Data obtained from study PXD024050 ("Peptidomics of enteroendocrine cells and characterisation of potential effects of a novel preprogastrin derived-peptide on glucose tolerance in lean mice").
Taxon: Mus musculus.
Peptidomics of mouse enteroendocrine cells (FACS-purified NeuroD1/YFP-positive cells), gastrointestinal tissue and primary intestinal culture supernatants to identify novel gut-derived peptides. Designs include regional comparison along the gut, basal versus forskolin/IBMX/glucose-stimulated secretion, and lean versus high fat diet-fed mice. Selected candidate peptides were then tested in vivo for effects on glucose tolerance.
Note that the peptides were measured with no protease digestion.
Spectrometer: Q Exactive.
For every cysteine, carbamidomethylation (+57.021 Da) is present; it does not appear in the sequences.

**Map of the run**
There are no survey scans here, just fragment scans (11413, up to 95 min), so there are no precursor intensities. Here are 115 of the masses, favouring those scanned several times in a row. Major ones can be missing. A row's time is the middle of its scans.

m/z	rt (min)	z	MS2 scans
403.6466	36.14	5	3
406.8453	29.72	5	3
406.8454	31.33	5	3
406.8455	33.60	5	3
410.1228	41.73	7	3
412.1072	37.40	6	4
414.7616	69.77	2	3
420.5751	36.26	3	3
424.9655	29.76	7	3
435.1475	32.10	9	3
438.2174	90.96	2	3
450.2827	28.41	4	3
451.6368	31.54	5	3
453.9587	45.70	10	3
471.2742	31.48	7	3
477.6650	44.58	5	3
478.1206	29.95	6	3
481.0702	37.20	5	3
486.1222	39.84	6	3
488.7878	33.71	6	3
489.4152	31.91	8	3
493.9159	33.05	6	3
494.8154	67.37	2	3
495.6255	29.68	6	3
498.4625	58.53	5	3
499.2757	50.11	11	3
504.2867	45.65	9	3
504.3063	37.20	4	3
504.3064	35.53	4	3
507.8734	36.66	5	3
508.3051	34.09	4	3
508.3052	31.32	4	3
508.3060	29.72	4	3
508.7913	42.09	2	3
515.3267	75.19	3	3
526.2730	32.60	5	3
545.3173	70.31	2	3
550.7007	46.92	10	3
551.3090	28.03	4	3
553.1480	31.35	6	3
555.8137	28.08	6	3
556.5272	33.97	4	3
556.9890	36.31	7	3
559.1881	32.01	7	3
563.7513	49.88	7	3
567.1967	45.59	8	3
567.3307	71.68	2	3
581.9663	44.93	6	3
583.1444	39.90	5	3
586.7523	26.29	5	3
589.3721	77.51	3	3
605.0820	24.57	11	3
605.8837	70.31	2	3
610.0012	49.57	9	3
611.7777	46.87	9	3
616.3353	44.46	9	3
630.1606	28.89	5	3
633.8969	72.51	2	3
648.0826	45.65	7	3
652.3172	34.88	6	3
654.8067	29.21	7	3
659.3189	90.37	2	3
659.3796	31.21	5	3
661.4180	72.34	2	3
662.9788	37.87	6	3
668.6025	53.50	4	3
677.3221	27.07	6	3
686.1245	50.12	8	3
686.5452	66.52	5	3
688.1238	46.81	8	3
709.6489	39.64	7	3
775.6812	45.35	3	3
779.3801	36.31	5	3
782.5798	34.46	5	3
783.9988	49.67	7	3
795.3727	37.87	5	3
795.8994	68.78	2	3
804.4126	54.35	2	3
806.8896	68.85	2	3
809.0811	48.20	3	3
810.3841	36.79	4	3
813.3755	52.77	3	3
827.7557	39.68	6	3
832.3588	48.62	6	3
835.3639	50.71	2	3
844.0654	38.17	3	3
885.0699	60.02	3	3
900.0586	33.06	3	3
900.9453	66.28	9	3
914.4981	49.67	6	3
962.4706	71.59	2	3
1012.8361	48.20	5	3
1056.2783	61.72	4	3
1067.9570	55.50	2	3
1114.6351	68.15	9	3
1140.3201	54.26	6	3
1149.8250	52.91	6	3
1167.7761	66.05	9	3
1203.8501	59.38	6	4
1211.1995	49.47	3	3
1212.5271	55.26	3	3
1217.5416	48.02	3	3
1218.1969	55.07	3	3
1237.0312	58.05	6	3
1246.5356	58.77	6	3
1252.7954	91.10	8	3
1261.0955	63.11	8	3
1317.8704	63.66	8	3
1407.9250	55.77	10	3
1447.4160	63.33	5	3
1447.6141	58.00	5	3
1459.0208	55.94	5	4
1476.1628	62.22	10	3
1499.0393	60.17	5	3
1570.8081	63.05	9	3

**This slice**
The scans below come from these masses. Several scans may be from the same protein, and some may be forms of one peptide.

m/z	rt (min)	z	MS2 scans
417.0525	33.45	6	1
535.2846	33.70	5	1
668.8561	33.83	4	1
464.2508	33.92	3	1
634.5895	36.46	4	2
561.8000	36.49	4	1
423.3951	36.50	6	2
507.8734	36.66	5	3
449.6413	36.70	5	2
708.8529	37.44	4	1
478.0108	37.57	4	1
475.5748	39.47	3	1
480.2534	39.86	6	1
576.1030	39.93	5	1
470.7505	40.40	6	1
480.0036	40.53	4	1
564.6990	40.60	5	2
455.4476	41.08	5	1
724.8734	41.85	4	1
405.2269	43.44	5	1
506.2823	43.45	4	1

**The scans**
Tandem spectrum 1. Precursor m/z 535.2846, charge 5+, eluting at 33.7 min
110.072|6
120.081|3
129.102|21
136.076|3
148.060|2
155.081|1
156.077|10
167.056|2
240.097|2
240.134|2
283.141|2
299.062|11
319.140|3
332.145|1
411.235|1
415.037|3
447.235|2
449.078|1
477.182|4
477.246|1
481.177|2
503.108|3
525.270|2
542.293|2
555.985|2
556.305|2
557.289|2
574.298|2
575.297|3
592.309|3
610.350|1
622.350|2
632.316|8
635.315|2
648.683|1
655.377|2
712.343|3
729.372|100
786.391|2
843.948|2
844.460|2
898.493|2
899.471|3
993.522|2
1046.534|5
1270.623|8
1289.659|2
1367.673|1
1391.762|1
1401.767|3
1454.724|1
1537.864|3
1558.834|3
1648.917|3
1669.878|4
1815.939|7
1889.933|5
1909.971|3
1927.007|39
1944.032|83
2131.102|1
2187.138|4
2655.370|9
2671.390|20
Sequence: KEQGVLKDFLKNHKYDPGQKYH
Chance of being right: 99%
From: Gastricsin (Pgc, Q9D7R7)
Assigned peaks:
- y1, 156.077
- y2, 319.140
- y3, 447.235
- y4, 575.297
- y5, 632.316
- y6, 729.372
- y14^3+, 592.309
- y15, 1889.933
- y17, 2131.102
- b5, 542.293
- b6, 655.377
- b8, 898.493
- b14^3+, 555.985
- b16, 1944.032
- b16^3+, 648.683
- y6-NH3, 712.343
- b2-H2O, 240.134
- b5-NH3, 525.270
- b14-NH3, 1648.917
- b16-NH3, 1927.007
- internal PG, 155.081
- internal PGQ, 283.141
- internal PGQK, 411.235
- internal GQKY, 477.246
- internal PGQKY, 574.298
- imm H, 110.072
- imm F, 120.081
- imm Y, 136.076

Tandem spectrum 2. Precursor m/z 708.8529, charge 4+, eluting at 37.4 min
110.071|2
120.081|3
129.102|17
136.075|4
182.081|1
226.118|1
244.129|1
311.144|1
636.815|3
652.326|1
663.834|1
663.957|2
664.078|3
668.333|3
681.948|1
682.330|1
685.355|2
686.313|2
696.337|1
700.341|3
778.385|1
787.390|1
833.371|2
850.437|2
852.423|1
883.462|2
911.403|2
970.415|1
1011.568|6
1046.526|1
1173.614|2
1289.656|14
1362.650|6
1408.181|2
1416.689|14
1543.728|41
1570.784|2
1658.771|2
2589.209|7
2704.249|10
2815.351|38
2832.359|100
Sequence: KDFLKNHKYDPGQKYHFGKFGDY
Chance of being right: 99%
From: Gastricsin (Pgc, Q9D7R7)
Assigned peaks:
- y1, 182.081
- y6, 686.313
- y7, 833.371
- y13, 1543.728
- y14, 1658.771
- y15^2+, 911.403
- y17^3+, 696.337
- y21, 2589.209
- y22, 2704.249
- b2, 244.129
- b7, 883.462
- b8, 1011.568
- b10, 1289.656
- b14^2+, 850.437
- b2-H2O, 226.118
- b10-NH3^2+, 636.815
- b11-NH3^2+, 685.355
- precursor^2+, 1416.689
- precursor, 2832.359
- imm H, 110.071
- imm F, 120.081
- imm Y, 136.075

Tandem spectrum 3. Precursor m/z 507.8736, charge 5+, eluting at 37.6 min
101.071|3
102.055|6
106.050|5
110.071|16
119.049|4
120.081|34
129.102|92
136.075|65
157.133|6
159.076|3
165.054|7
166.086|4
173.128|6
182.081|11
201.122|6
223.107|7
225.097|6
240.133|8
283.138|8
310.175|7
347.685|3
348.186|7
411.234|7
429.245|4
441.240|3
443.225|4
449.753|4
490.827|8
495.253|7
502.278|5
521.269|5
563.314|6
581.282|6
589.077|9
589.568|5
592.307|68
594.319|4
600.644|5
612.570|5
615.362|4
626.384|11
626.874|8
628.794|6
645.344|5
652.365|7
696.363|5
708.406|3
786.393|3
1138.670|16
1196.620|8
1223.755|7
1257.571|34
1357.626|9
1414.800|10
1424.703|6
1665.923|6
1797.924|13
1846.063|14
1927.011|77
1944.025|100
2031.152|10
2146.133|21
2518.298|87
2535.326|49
Against scan 1, the neutral mass is about 137.05 Da lighter. Recurring here: scan 1's b16. Shifted by that mass: scan 1's y2 to 182.081 (y1 here), y3 to 310.175 (y2 here), y5 to 495.253 (y4 here), y6 to 592.307 (y5 here).
Sequence: KEQGVLKDFLKNHKYDPGQKY
Chance of being right: 90%
From: Gastricsin (Pgc, Q9D7R7)
Assigned peaks:
- y1, 182.081
- y2, 310.175
- y4, 495.253
- y5, 592.307
- b4, 443.225
- b8^2+, 449.753
- b14, 1665.923
- b16, 1944.025
- b2-H2O, 240.133
- b8-NH3^2+, 441.240
- b16-NH3, 1927.011
- precursor, 2535.326
- internal PGQ, 283.138
- internal PGQK, 411.234
- imm Q, 101.071
- imm E, 102.055
- imm H, 110.071
- imm F, 120.081
- imm Y, 136.075

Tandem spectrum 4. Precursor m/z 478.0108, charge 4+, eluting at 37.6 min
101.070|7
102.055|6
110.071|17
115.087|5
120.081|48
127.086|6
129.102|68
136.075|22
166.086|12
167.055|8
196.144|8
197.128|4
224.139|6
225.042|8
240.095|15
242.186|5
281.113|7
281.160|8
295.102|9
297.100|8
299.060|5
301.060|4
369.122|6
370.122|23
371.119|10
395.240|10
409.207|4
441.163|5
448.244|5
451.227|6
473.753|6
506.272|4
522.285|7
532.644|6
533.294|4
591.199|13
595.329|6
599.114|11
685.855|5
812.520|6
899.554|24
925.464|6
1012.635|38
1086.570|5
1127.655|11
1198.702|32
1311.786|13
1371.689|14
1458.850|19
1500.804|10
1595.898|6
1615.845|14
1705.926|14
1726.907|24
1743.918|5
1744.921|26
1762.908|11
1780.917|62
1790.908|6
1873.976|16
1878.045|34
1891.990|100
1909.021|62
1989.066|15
Sequence: KSIRETMKEQGVLKDF
Chance of being right: 90%
From: Gastricsin (Pgc, Q9D7R7)
Assigned peaks:
- y1, 166.086
- y2, 281.113
- y3, 409.207
- y4, 522.285
- y15, 1780.917
- b13, 1500.804
- b15, 1743.918
- y15-H2O, 1762.908
- b9-NH3, 1086.570
- b12-NH3^2+, 685.855
- b15-NH3, 1726.907
- precursor-NH3^4+, 473.753
- precursor, 1909.021
- imm Q, 101.070
- imm E, 102.055
- imm F, 120.081

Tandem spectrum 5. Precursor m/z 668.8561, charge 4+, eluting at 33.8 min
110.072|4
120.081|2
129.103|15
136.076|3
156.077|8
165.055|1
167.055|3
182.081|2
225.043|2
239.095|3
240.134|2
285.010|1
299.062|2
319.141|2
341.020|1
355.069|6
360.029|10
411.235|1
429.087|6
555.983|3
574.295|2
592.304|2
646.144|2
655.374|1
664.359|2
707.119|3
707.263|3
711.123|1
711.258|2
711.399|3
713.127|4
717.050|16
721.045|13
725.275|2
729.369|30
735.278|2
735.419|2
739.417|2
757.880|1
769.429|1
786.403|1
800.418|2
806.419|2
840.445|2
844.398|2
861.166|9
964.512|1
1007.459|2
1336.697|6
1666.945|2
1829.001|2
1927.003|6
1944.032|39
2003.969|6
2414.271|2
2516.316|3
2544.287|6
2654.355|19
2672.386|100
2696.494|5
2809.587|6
Same neutral mass as scan 1, at another charge and at about the same time. The peaks in common include that scan's b6, b14^3+, b16, y1, y2, y6 and y14^3+.
Sequence: KEQGVLKDFLKNHKYDPGQKYH
Chance of being right: 90%
From: Gastricsin (Pgc, Q9D7R7)
Assigned peaks:
- y1, 156.077
- y2, 319.141
- y6, 729.369
- y7, 844.398
- y8, 1007.459
- y12^2+, 757.880
- y14^3+, 592.304
- y21, 2544.287
- b6, 655.374
- b13^2+, 769.429
- b14^3+, 555.983
- b15, 1829.001
- b16, 1944.032
- b2-H2O, 240.134
- b16-NH3, 1927.003
- precursor-H2O^4+, 664.359
- precursor^2+, 1336.697
- precursor, 2672.386
- internal PGQK, 411.235
- internal PGQKY, 574.295
- imm H, 110.072
- imm F, 120.081
- imm Y, 136.076

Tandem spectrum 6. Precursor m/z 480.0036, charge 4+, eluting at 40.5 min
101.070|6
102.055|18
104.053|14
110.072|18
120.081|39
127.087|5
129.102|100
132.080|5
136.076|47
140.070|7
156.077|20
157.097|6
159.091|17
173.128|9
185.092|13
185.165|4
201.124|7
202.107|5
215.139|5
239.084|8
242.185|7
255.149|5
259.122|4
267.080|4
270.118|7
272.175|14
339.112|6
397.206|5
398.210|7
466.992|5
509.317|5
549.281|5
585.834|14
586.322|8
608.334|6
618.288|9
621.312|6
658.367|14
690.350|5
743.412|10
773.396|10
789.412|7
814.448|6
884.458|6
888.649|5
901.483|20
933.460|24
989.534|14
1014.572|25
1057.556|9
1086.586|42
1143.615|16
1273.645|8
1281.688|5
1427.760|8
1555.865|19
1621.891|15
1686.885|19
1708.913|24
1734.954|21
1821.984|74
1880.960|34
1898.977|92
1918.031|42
Sequence: ETMKEQGVLKDFLKNH
Chance of being right: 99%
From: Gastricsin (Pgc, Q9D7R7)
Assigned peaks:
- y1, 156.077
- y2, 270.118
- y3, 398.210
- y5, 658.367
- y6, 773.396
- y7, 901.483
- y8, 1014.572
- y10^2+, 585.834
- y12, 1427.760
- y13, 1555.865
- y14, 1686.885
- y7-NH3, 884.458
- y11-NH3, 1281.688
- b11-H2O^2+, 621.312
- a1, 102.055
- imm Q, 101.070
- imm M, 104.053
- imm H, 110.072
- imm F, 120.081

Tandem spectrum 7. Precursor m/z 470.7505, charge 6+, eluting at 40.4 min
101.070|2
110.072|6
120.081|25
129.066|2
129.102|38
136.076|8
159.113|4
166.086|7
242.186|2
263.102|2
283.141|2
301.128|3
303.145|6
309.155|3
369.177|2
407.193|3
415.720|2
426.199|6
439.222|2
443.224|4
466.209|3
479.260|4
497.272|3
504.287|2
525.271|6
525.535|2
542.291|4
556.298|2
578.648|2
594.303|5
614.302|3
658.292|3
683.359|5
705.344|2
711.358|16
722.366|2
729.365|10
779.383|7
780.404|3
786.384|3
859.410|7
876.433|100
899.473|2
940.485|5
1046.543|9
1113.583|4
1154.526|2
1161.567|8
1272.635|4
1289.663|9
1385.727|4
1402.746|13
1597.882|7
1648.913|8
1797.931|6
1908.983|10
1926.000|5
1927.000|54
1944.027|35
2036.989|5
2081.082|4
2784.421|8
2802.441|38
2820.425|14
Against scan 5, the neutral mass is about 147.06 Da heavier. Shared peaks include that scan's b16. Shifted by that mass: scan 5's y1 to 303.145 (y2 here), y2 to 466.209 (y3 here), y6 to 876.433 (y7 here), y8 to 1154.526 (y9 here).
Sequence: KEQGVLKDFLKNHKYDPGQKYHF
Chance of being right: 99%
From: Gastricsin (Pgc, Q9D7R7)
Assigned peaks:
- y1, 166.086
- y2, 303.145
- y3, 466.209
- y4, 594.303
- y5, 722.366
- y6, 779.383
- y7, 876.433
- y9, 1154.526
- y16, 2036.989
- b4, 443.224
- b5, 542.291
- b16, 1944.027
- b19^2+, 1113.583
- y7-NH3, 859.410
- b3-NH3, 369.177
- b4-NH3, 426.199
- b5-NH3, 525.271
- b14-NH3, 1648.913
- b16-H2O, 1926.000
- b16-NH3, 1927.000
- b18-NH3, 2081.082
- precursor^3+, 940.485
- internal LK, 242.186
- internal DF, 263.102
- internal PGQ, 283.141
- internal YH, 301.128
- internal KYD, 407.193
- internal PGQKYH, 711.358
- imm Q, 101.070
- imm H, 110.072
- imm F, 120.081
- imm Y, 136.076

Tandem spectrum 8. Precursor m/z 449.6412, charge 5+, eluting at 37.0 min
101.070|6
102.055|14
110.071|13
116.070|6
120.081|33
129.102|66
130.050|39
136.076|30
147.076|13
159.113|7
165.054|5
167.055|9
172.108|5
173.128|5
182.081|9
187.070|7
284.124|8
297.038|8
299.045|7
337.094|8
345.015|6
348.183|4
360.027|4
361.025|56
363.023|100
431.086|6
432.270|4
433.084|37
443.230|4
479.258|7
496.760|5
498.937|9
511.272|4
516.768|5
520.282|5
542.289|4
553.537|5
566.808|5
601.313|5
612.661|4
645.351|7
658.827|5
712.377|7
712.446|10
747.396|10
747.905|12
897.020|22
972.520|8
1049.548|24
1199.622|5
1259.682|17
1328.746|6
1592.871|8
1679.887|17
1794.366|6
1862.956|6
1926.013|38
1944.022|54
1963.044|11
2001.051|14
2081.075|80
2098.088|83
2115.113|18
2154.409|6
Compared with scan 1, this peptide measures about 428.22 Da lighter. Shared peaks include scan 1's b5 and b16. Shifted by that mass: that scan's y4 to 147.076 (y1 here).
Sequence: KEQGVLKDFLKNHKYDPGQ
Chance of being right: 90%
From: Gastricsin (Pgc, Q9D7R7)
Assigned peaks:
- y1, 147.076
- y10, 1199.622
- y15^3+, 601.313
- b4, 443.230
- b5, 542.289
- b16, 1944.022
- b16^2+, 972.520
- b18, 2098.088
- b18^2+, 1049.548
- y1-NH3, 130.050
- y2-NH3, 187.070
- y3-NH3, 284.124
- b16-H2O, 1926.013
- b18-NH3, 2081.075
- imm Q, 101.070
- imm E, 102.055
- imm H, 110.071
- imm F, 120.081
- imm Y, 136.076

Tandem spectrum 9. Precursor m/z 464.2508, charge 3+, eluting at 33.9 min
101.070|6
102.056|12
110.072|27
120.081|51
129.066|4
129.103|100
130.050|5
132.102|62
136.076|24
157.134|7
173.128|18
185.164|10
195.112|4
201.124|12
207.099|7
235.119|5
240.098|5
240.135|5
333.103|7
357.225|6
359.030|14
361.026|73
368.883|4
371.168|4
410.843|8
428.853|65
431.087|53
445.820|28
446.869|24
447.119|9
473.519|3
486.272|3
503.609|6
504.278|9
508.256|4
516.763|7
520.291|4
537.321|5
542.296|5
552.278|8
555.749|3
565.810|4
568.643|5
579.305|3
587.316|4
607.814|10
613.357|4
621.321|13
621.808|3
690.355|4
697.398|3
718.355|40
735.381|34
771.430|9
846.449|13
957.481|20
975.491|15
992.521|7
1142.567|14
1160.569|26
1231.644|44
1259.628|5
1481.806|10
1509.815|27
Sequence: SIRETMKEQGVL
Chance of being right: 99%
From: Gastricsin (Pgc, Q9D7R7)
Assigned peaks:
- y1, 132.102
- b2, 201.124
- b3, 357.225
- b4, 486.272
- b5, 587.316
- b6, 718.355
- b7, 846.449
- b8, 975.491
- b9^2+, 552.278
- b10, 1160.569
- b11, 1259.628
- b8-H2O, 957.481
- b10-H2O, 1142.567
- b11-H2O^2+, 621.321
- b11-NH3^2+, 621.808
- a2, 173.128
- a6, 690.355
- a11, 1231.644
- imm Q, 101.070
- imm E, 102.056

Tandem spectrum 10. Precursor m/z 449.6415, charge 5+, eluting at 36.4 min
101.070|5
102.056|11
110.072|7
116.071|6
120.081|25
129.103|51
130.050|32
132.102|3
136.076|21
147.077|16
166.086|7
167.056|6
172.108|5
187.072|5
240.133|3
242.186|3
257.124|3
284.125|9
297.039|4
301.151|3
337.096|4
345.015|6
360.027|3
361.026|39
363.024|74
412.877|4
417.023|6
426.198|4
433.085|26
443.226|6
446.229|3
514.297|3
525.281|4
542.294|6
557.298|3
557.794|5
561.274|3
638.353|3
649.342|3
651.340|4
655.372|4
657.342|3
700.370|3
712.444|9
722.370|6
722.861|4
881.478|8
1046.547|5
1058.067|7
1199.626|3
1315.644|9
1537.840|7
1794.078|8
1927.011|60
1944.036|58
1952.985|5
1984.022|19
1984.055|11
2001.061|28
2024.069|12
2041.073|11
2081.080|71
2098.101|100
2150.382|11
Same precursor as scan 8. Recurring here: that scan's b4, b5, b16, b18, y1 and y10.
Sequence: KEQGVLKDFLKNHKYDPGQ
Chance of being right: 90%
From: Gastricsin (Pgc, Q9D7R7)
Assigned peaks:
- y1, 147.077
- y3, 301.151
- y10, 1199.626
- b4, 443.226
- b5, 542.294
- b6, 655.372
- b13, 1537.840
- b16, 1944.036
- b17, 2041.073
- b18, 2098.101
- y1-NH3, 130.050
- y2-NH3, 187.072
- y3-NH3, 284.125
- b2-H2O, 240.133
- b4-NH3, 426.198
- b6-NH3, 638.353
- b8-NH3, 881.478
- b16-NH3, 1927.011
- b17-NH3, 2024.069
- b18-NH3, 2081.080
- a5, 514.297
- precursor-NH3^5+, 446.229
- internal LK, 242.186
- imm Q, 101.070
- imm E, 102.056
- imm H, 110.072
- imm F, 120.081
- imm Y, 136.076

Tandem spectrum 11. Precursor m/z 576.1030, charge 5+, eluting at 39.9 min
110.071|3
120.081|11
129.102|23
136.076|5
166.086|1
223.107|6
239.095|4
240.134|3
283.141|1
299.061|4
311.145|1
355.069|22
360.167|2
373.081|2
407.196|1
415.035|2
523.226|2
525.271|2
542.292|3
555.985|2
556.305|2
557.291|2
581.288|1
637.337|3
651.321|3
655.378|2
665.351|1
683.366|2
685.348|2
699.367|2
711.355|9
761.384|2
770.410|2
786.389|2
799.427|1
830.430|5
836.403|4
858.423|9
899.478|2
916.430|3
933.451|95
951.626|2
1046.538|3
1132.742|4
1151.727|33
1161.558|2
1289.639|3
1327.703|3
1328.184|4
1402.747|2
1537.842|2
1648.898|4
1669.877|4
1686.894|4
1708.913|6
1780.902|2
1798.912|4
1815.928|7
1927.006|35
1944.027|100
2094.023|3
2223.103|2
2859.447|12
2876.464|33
Against scan 7, this peptide measures about 57.02 Da heavier. Recurring here: that scan's b5 and b16. Moved by the same mass: scan 7's y1 to 223.107 (y2 here), y2 to 360.167 (y3 here), y3 to 523.226 (y4 here), y4 to 651.321 (y5 here), y6 to 836.403 (y7 here).
Sequence: KEQGVLKDFLKNHKYDPGQKYHFG
Chance of being right: 90%
From: Gastricsin (Pgc, Q9D7R7)
Assigned peaks:
- y2, 223.107
- y3, 360.167
- y4, 523.226
- y5, 651.321
- y7, 836.403
- y8, 933.451
- y17, 2094.023
- b5, 542.292
- b6, 655.378
- b13, 1537.842
- b14^3+, 555.985
- b16, 1944.027
- b22^2+, 1327.703
- y8-NH3, 916.430
- b2-H2O, 240.134
- b5-NH3, 525.271
- b14-NH3, 1648.898
- b16-NH3, 1927.006
- precursor, 2876.464
- internal PGQ, 283.141
- internal PGQKYH, 711.355
- imm H, 110.071
- imm F, 120.081
- imm Y, 136.076

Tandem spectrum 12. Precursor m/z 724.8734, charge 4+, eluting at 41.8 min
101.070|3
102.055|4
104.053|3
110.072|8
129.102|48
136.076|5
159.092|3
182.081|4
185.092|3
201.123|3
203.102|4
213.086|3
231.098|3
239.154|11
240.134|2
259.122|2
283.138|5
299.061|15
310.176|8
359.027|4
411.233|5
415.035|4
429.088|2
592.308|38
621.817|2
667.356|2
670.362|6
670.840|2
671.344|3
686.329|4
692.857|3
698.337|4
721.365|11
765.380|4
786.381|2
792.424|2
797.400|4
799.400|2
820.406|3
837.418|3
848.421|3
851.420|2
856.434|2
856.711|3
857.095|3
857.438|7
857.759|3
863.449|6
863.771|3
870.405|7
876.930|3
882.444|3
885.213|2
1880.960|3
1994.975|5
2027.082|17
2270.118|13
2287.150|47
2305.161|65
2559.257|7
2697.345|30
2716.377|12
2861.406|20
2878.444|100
Against scan 3, the neutral mass is about 361.13 Da heavier. Shared peaks include that scan's y1, y2 and y5. Shifted by that mass: that scan's b14 to 2027.082 (b17 here), b16 to 2305.161 (b19 here).
Sequence: ETMKEQGVLKDFLKNHKYDPGQKY
Chance of being right: 90%
From: Gastricsin (Pgc, Q9D7R7)
Assigned peaks:
- y1, 182.081
- y2, 310.176
- y5, 592.308
- y7, 870.405
- y14^2+, 876.930
- y15, 1880.960
- b2, 231.098
- b17, 2027.082
- b19, 2305.161
- b21^3+, 820.406
- b2-H2O, 213.086
- b19-H2O, 2287.150
- b23-H2O, 2697.345
- a1, 102.055
- a2, 203.102
- internal PGQ, 283.138
- internal PGQK, 411.233
- imm Q, 101.070
- imm M, 104.053
- imm H, 110.072
- imm Y, 136.076

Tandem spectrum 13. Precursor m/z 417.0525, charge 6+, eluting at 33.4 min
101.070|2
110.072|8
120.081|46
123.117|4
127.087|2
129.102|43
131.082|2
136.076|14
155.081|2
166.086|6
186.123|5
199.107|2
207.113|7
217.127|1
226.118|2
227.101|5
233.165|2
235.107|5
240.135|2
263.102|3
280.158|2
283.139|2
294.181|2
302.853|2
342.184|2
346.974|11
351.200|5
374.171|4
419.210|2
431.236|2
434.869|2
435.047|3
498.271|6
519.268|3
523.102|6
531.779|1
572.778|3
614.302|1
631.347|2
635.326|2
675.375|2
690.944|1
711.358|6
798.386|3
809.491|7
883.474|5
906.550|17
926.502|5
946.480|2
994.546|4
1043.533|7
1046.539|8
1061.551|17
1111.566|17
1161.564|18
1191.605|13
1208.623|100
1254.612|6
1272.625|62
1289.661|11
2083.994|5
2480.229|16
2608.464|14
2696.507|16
Relative to scan 2, this peptide measures about 335.11 Da lighter. Shared peaks include scan 2's b7 and b10. Shifted by that mass: scan 2's y6 to 351.200 (y3 here), y7 to 498.271 (y4 here), y13 to 1208.623 (y10 here).
Sequence: KDFLKNHKYDPGQKYHFGKF
Chance of being right: 99%
From: Gastricsin (Pgc, Q9D7R7)
Assigned peaks:
- y1, 166.086
- y2, 294.181
- y3, 351.200
- y4, 498.271
- y5, 635.326
- y6, 798.386
- y7, 926.502
- y9, 1111.566
- y10, 1208.623
- b7, 883.474
- b10, 1289.661
- y8-NH3^2+, 519.268
- y10-NH3, 1191.605
- b2-H2O, 226.118
- b2-NH3, 227.101
- b3-NH3, 374.171
- b8-NH3, 994.546
- b10-NH3, 1272.625
- internal PG-CO, 127.087
- internal PG, 155.081
- internal GK, 186.123
- internal DF-CO, 235.107
- internal DF, 263.102
- internal PGQ, 283.139
- internal PGQKYH, 711.358
- imm Q, 101.070
- imm H, 110.072
- imm F, 120.081
- imm Y, 136.076

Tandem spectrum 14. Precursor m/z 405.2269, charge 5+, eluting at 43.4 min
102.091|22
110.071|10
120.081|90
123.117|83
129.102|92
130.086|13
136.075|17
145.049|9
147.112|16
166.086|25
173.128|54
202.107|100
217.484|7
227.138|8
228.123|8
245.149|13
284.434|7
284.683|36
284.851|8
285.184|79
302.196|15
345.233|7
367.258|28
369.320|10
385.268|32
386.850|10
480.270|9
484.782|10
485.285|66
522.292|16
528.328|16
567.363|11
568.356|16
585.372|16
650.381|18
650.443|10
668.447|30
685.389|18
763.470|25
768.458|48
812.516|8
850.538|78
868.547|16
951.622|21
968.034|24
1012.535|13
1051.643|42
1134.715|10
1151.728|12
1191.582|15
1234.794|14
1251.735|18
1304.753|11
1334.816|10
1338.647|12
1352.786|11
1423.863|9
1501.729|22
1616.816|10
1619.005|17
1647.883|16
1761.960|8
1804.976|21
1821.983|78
Sequence: SIRETMKEQGVLKDFLK
Chance of being right: 90%
From: Gastricsin (Pgc, Q9D7R7)
Assigned peaks:
- y1, 147.112
- y4, 522.292
- y5, 650.381
- y6, 763.470
- y11, 1304.753
- y15, 1821.983
- y16^2+, 968.034
- y1-H2O, 129.102
- y1-NH3, 130.086
- y14-H2O, 1647.883
- y15-NH3, 1804.976
- a2, 173.128
- imm F, 120.081

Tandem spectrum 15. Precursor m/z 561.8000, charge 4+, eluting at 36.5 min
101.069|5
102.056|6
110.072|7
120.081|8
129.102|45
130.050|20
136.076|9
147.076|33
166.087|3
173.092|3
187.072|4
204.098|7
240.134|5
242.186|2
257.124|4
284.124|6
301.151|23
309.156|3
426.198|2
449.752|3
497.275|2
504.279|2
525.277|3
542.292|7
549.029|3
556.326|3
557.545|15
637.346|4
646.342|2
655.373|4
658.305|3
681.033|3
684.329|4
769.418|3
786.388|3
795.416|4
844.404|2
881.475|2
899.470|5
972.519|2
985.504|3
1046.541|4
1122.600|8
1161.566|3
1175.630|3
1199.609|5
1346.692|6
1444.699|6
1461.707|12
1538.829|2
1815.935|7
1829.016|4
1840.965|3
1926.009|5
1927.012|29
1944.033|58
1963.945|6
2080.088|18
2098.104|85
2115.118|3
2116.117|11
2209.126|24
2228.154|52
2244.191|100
The same neutral mass as scan 10, in a different charge state and at about the same time. Shared peaks include scan 10's b5, b6, b16, b18, y1, y3 and y10.
Sequence: KEQGVLKDFLKNHKYDPGQ
Chance of being right: 99%
From: Gastricsin (Pgc, Q9D7R7)
Assigned peaks:
- y1, 147.076
- y2, 204.098
- y3, 301.151
- y7, 844.404
- y10, 1199.609
- y11, 1346.692
- y12, 1461.707
- y13^2+, 795.416
- b5, 542.292
- b6, 655.373
- b8^2+, 449.752
- b13^2+, 769.418
- b15, 1829.016
- b16, 1944.033
- b16^2+, 972.519
- b17^3+, 681.033
- b18, 2098.104
- y1-NH3, 130.050
- y2-NH3, 187.072
- y3-NH3, 284.124
- y12-NH3, 1444.699
- y16-H2O, 1840.965
- y17-NH3^2+, 985.504
- b2-H2O, 240.134
- b4-NH3, 426.198
- b8-NH3, 881.475
- b16-H2O, 1926.009
- b16-NH3, 1927.012
- b18-H2O, 2080.088
- precursor-NH3^4+, 557.545
- internal LK, 242.186
- internal LKDF, 504.279
- imm E, 102.056
- imm H, 110.072
- imm F, 120.081
- imm Y, 136.076

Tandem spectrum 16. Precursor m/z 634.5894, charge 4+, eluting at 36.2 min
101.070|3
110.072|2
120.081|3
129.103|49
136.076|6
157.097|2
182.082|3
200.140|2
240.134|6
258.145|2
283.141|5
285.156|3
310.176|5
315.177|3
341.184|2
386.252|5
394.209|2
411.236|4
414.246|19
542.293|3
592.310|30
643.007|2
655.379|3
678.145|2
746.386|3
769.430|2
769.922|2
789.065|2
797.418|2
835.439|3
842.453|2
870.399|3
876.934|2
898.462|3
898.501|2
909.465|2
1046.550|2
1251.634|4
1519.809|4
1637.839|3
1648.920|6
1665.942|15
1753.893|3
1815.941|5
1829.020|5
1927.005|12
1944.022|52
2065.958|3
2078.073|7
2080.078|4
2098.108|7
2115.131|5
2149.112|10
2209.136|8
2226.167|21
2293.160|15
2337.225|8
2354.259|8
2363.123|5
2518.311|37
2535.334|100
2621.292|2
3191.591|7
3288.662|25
The same neutral mass as scan 3, in a different charge state. Recurring here: scan 3's b14, b16, y1, y2 and y5.
Sequence: KEQGVLKDFLKNHKYDPGQKY
Chance of being right: 99%
From: Gastricsin (Pgc, Q9D7R7)
Assigned peaks:
- y1, 182.082
- y2, 310.176
- y5, 592.310
- y7, 870.399
- y13, 1637.839
- y14^2+, 876.934
- b2, 258.145
- b5, 542.293
- b6, 655.379
- b8, 898.501
- b13^2+, 769.430
- b14, 1665.942
- b15, 1829.020
- b16, 1944.022
- b18, 2098.108
- b19, 2226.167
- b20, 2354.259
- b2-H2O, 240.134
- b14-NH3, 1648.920
- b16-NH3, 1927.005
- b19-NH3, 2209.136
- b20-NH3, 2337.225
- precursor, 2535.334
- internal PGQ, 283.141
- internal QGV, 285.156
- internal PGQK, 411.236
- imm Q, 101.070
- imm H, 110.072
- imm F, 120.081
- imm Y, 136.076

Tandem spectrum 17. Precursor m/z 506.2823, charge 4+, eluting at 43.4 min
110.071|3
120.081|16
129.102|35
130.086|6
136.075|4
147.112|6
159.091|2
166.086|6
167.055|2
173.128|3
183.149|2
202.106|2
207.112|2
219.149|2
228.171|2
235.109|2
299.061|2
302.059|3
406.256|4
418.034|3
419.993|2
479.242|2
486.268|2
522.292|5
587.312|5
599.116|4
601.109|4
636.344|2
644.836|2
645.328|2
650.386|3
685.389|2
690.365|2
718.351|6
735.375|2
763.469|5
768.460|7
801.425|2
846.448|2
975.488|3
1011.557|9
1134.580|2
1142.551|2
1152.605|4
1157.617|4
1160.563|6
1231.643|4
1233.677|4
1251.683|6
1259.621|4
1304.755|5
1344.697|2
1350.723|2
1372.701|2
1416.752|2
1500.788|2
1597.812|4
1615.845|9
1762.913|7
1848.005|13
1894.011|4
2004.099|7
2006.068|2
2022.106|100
Same neutral mass as scan 14, at another charge and at about the same time. Shared peaks include that scan's y1, y4, y5, y6 and y11.
Sequence: SIRETMKEQGVLKDFLK
Chance of being right: 99%
From: Gastricsin (Pgc, Q9D7R7)
Assigned peaks:
- y1, 147.112
- y4, 522.292
- y5, 650.386
- y6, 763.469
- y11, 1304.755
- b4, 486.268
- b5, 587.312
- b6, 718.351
- b7, 846.448
- b8, 975.488
- b10, 1160.563
- b14, 1615.845
- b15, 1762.913
- y1-H2O, 129.102
- y1-NH3, 130.086
- b8-H2O^2+, 479.242
- b10-H2O, 1142.551
- a2, 173.128
- precursor^2+, 1011.557
- precursor, 2022.106
- imm F, 120.081

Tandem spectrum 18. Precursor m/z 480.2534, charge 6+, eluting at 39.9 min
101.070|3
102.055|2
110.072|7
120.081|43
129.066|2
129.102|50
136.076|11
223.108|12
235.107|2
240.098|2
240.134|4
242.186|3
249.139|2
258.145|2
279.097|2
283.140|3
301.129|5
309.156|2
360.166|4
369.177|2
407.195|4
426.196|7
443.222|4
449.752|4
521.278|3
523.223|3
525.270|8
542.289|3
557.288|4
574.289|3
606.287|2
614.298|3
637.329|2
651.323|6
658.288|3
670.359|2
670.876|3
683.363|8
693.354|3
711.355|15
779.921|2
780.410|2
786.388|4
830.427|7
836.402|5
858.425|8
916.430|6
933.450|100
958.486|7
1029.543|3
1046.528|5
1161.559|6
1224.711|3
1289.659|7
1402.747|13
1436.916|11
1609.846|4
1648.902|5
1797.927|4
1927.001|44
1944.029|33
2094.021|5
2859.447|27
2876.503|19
The same neutral mass as scan 11, at another charge and at about the same time. Shared peaks include scan 11's b16, y2, y3, y4, y5, y7, y8 and y17.
Sequence: KEQGVLKDFLKNHKYDPGQKYHFG
Chance of being right: 99%
From: Gastricsin (Pgc, Q9D7R7)
Assigned peaks:
- y2, 223.108
- y3, 360.166
- y4, 523.223
- y5, 651.323
- y7, 836.402
- y8, 933.450
- y17, 2094.021
- b2, 258.145
- b4, 443.222
- b5, 542.289
- b8^2+, 449.752
- b16, 1944.029
- y8-NH3, 916.430
- b2-H2O, 240.134
- b3-NH3, 369.177
- b4-NH3, 426.196
- b5-NH3, 525.270
- b14-NH3, 1648.902
- b16-NH3, 1927.001
- internal LK, 242.186
- internal YD, 279.097
- internal PGQ, 283.140
- internal YH, 301.129
- internal PGQKYH, 711.355
- imm Q, 101.070
- imm E, 102.055
- imm H, 110.072
- imm F, 120.081
- imm Y, 136.076

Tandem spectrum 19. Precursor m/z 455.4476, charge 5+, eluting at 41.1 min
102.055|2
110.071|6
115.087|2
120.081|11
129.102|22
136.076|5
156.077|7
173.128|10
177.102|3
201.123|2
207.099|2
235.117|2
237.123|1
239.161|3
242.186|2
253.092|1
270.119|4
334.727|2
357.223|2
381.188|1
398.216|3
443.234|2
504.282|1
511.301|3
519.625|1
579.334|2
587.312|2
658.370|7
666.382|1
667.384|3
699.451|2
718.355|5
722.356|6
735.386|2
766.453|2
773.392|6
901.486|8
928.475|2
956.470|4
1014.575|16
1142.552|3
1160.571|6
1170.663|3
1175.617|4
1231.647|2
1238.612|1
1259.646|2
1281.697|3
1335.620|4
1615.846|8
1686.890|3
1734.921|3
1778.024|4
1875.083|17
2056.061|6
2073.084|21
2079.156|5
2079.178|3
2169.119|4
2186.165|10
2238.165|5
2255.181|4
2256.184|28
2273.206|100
Against scan 17, the neutral mass is about 251.10 Da heavier. Recurring here: scan 17's b5, b6, b10 and b14. Shifted by that mass: scan 17's y1 to 398.216 (y3 here), y4 to 773.392 (y6 here), y5 to 901.486 (y7 here), y6 to 1014.575 (y8 here).
Sequence: SIRETMKEQGVLKDFLKNH
Chance of being right: 99%
From: Gastricsin (Pgc, Q9D7R7)
Assigned peaks:
- y1, 156.077
- y2, 270.119
- y3, 398.216
- y4, 511.301
- y5, 658.370
- y6, 773.392
- y7, 901.486
- y8, 1014.575
- y10, 1170.663
- y14, 1686.890
- y17, 2073.084
- y18, 2186.165
- b2, 201.123
- b3, 357.223
- b5, 587.312
- b6, 718.355
- b10, 1160.571
- b11, 1259.646
- b14, 1615.846
- y2-NH3, 253.092
- y3-NH3, 381.188
- y11-NH3, 1281.697
- y17-NH3, 2056.061
- y18-NH3, 2169.119
- b10-H2O, 1142.552
- a2, 173.128
- a11, 1231.647
- precursor, 2273.206
- internal LKDF, 504.282
- imm E, 102.055
- imm H, 110.071
- imm F, 120.081

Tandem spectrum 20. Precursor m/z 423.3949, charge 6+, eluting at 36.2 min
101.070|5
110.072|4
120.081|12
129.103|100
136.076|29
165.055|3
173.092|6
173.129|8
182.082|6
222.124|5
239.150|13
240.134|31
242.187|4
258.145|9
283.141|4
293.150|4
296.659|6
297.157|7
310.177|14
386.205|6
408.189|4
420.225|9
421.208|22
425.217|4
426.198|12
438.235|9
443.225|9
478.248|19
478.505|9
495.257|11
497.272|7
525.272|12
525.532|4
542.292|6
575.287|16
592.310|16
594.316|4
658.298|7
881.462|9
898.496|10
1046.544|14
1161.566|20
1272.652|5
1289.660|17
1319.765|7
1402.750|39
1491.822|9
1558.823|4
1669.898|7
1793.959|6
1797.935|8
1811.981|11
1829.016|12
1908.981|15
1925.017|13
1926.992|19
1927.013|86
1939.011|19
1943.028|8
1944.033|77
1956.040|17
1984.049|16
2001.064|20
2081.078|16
The same neutral mass as scan 16, at another charge and at about the same time. Shared peaks include scan 16's b2, b5, b8, b15, b16, y1, y2 and y5.
Sequence: KEQGVLKDFLKNHKYDPGQKY
Chance of being right: 99%
From: Gastricsin (Pgc, Q9D7R7)
Assigned peaks:
- y1, 182.082
- y2, 310.177
- y3, 438.235
- y4, 495.257
- y5, 592.310
- y5^2+, 296.659
- b2, 258.145
- b3, 386.205
- b4, 443.225
- b5, 542.292
- b8, 898.496
- b15, 1829.016
- b16, 1944.033
- y2-NH3, 293.150
- y3-H2O, 420.225
- y3-NH3, 421.208
- y5-NH3, 575.287
- b2-H2O, 240.134
- b4-H2O, 425.217
- b4-NH3, 426.198
- b5-NH3, 525.272
- b15-NH3, 1811.981
- b16-NH3, 1927.013
- b18-NH3, 2081.078
- internal LK, 242.187
- internal PGQ, 283.141
- imm Q, 101.070
- imm H, 110.072
- imm F, 120.081
- imm Y, 136.076

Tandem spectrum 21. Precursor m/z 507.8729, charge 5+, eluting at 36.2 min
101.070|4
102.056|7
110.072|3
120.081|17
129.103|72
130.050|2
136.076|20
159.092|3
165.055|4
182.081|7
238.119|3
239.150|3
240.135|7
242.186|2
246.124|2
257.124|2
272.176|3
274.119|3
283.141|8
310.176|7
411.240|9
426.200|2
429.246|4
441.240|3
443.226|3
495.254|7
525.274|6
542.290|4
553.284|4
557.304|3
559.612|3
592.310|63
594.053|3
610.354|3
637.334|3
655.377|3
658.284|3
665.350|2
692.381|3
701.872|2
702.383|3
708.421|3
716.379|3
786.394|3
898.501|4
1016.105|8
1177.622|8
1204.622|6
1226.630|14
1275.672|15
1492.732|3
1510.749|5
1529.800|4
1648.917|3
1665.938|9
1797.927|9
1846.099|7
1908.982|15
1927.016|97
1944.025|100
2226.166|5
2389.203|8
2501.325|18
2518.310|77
The same neutral mass as scan 16, at another charge and at about the same time. Recurring here: that scan's b6, b8, b14, b16, b19, y1, y2 and y5.
Sequence: KEQGVLKDFLKNHKYDPGQKY
Chance of being right: 90%
From: Gastricsin (Pgc, Q9D7R7)
Assigned peaks:
- y1, 182.081
- y2, 310.176
- y4, 495.254
- y5, 592.310
- y16^3+, 665.350
- b4, 443.226
- b5, 542.290
- b6, 655.377
- b8, 898.501
- b14, 1665.938
- b16, 1944.025
- b19, 2226.166
- b20^2+, 1177.622
- y20-H2O, 2389.203
- b2-H2O, 240.135
- b4-NH3, 426.200
- b5-NH3, 525.274
- b8-NH3^2+, 441.240
- b12-NH3^2+, 692.381
- b14-NH3, 1648.917
- b16-NH3, 1927.016
- internal LK, 242.186
- internal PGQ, 283.141
- imm Q, 101.070
- imm E, 102.056
- imm H, 110.072
- imm F, 120.081
- imm Y, 136.076

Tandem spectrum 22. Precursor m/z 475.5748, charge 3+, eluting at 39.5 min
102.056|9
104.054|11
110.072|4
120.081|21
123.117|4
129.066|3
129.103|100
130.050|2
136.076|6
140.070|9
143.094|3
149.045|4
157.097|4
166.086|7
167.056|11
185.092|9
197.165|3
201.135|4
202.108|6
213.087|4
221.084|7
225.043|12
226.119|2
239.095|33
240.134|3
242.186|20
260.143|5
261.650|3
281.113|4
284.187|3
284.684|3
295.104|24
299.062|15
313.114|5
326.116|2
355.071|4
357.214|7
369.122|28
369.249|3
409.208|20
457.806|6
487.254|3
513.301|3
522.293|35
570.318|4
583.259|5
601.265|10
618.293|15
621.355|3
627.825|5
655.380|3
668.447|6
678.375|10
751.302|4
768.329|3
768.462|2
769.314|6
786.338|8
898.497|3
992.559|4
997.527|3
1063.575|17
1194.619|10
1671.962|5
Against scan 4, the neutral mass is about 484.31 Da lighter. Shared peaks include that scan's y1, y2, y3 and y4.
Sequence: ETMKEQGVLKDF
Chance of being right: 99%
From: Gastricsin (Pgc, Q9D7R7)
Assigned peaks:
- y1, 166.086
- y2, 281.113
- y3, 409.208
- y4, 522.293
- y4^2+, 261.650
- y5, 621.355
- y6, 678.375
- y9, 1063.575
- y10, 1194.619
- b2-H2O, 213.087
- b5-H2O, 601.265
- b7-H2O, 786.338
- a1, 102.056
- internal LKD, 357.214
- imm M, 104.054
- imm F, 120.081

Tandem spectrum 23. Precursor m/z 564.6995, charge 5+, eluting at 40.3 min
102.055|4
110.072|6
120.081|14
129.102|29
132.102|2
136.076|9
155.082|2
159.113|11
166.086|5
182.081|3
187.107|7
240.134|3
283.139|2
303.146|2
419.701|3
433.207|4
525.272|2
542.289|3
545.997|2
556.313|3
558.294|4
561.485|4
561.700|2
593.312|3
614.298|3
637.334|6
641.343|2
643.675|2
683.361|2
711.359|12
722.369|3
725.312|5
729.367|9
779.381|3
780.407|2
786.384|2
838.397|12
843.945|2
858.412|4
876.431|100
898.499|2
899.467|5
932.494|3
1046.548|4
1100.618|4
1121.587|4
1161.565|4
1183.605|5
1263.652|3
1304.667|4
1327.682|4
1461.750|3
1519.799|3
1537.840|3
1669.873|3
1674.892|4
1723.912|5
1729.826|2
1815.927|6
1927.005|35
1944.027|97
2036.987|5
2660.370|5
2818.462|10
Same neutral mass as scan 7, at another charge and at about the same time. The peaks in common include that scan's b5, b16, y1, y2, y5, y6, y7 and y16.
Sequence: KEQGVLKDFLKNHKYDPGQKYHF
Chance of being right: 90%
From: Gastricsin (Pgc, Q9D7R7)
Assigned peaks:
- y1, 166.086
- y2, 303.146
- y5, 722.369
- y6, 779.381
- y7, 876.431
- y16, 2036.987
- b5, 542.289
- b8, 898.499
- b13, 1537.840
- b16, 1944.027
- b22^2+, 1327.682
- b2-H2O, 240.134
- b5-NH3, 525.272
- b16-NH3, 1927.005
- internal PG, 155.082
- internal PGQ, 283.139
- internal PGQKYH, 711.359
- imm E, 102.055
- imm H, 110.072
- imm F, 120.081
- imm Y, 136.076

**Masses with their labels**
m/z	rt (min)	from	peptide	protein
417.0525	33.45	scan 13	KDFLKNHKYDPGQKYHFGKF	Pgc
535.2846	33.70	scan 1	KEQGVLKDFLKNHKYDPGQKYH	Pgc
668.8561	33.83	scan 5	KEQGVLKDFLKNHKYDPGQKYH	Pgc
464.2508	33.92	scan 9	SIRETMKEQGVL	Pgc
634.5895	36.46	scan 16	KEQGVLKDFLKNHKYDPGQKY	Pgc
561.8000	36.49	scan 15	KEQGVLKDFLKNHKYDPGQ	Pgc
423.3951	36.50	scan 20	KEQGVLKDFLKNHKYDPGQKY	Pgc
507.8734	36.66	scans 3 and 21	KEQGVLKDFLKNHKYDPGQKY	Pgc
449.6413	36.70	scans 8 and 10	KEQGVLKDFLKNHKYDPGQ	Pgc
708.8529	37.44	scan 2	KDFLKNHKYDPGQKYHFGKFGDY	Pgc
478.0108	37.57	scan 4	KSIRETMKEQGVLKDF	Pgc
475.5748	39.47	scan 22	ETMKEQGVLKDF	Pgc
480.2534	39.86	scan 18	KEQGVLKDFLKNHKYDPGQKYHFG	Pgc
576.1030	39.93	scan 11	KEQGVLKDFLKNHKYDPGQKYHFG	Pgc
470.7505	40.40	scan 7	KEQGVLKDFLKNHKYDPGQKYHF	Pgc
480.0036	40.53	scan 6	ETMKEQGVLKDFLKNH	Pgc
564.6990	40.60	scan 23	KEQGVLKDFLKNHKYDPGQKYHF	Pgc
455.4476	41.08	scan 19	SIRETMKEQGVLKDFLKNH	Pgc
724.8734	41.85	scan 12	ETMKEQGVLKDFLKNHKYDPGQKY	Pgc
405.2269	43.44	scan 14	SIRETMKEQGVLKDFLK	Pgc
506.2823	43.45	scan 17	SIRETMKEQGVLKDFLK	Pgc

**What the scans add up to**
- Scans 1, 2, 3, 4, 5, 6, 7, 8, 9, 10, 11, 12, 13, 14, 15, 16, 17, 18, 19, 20, 21, 22 and 23: 14 peptides of Gastricsin (Pgc, Q9D7R7). These scans cover residues 27-62 of its 392 residues.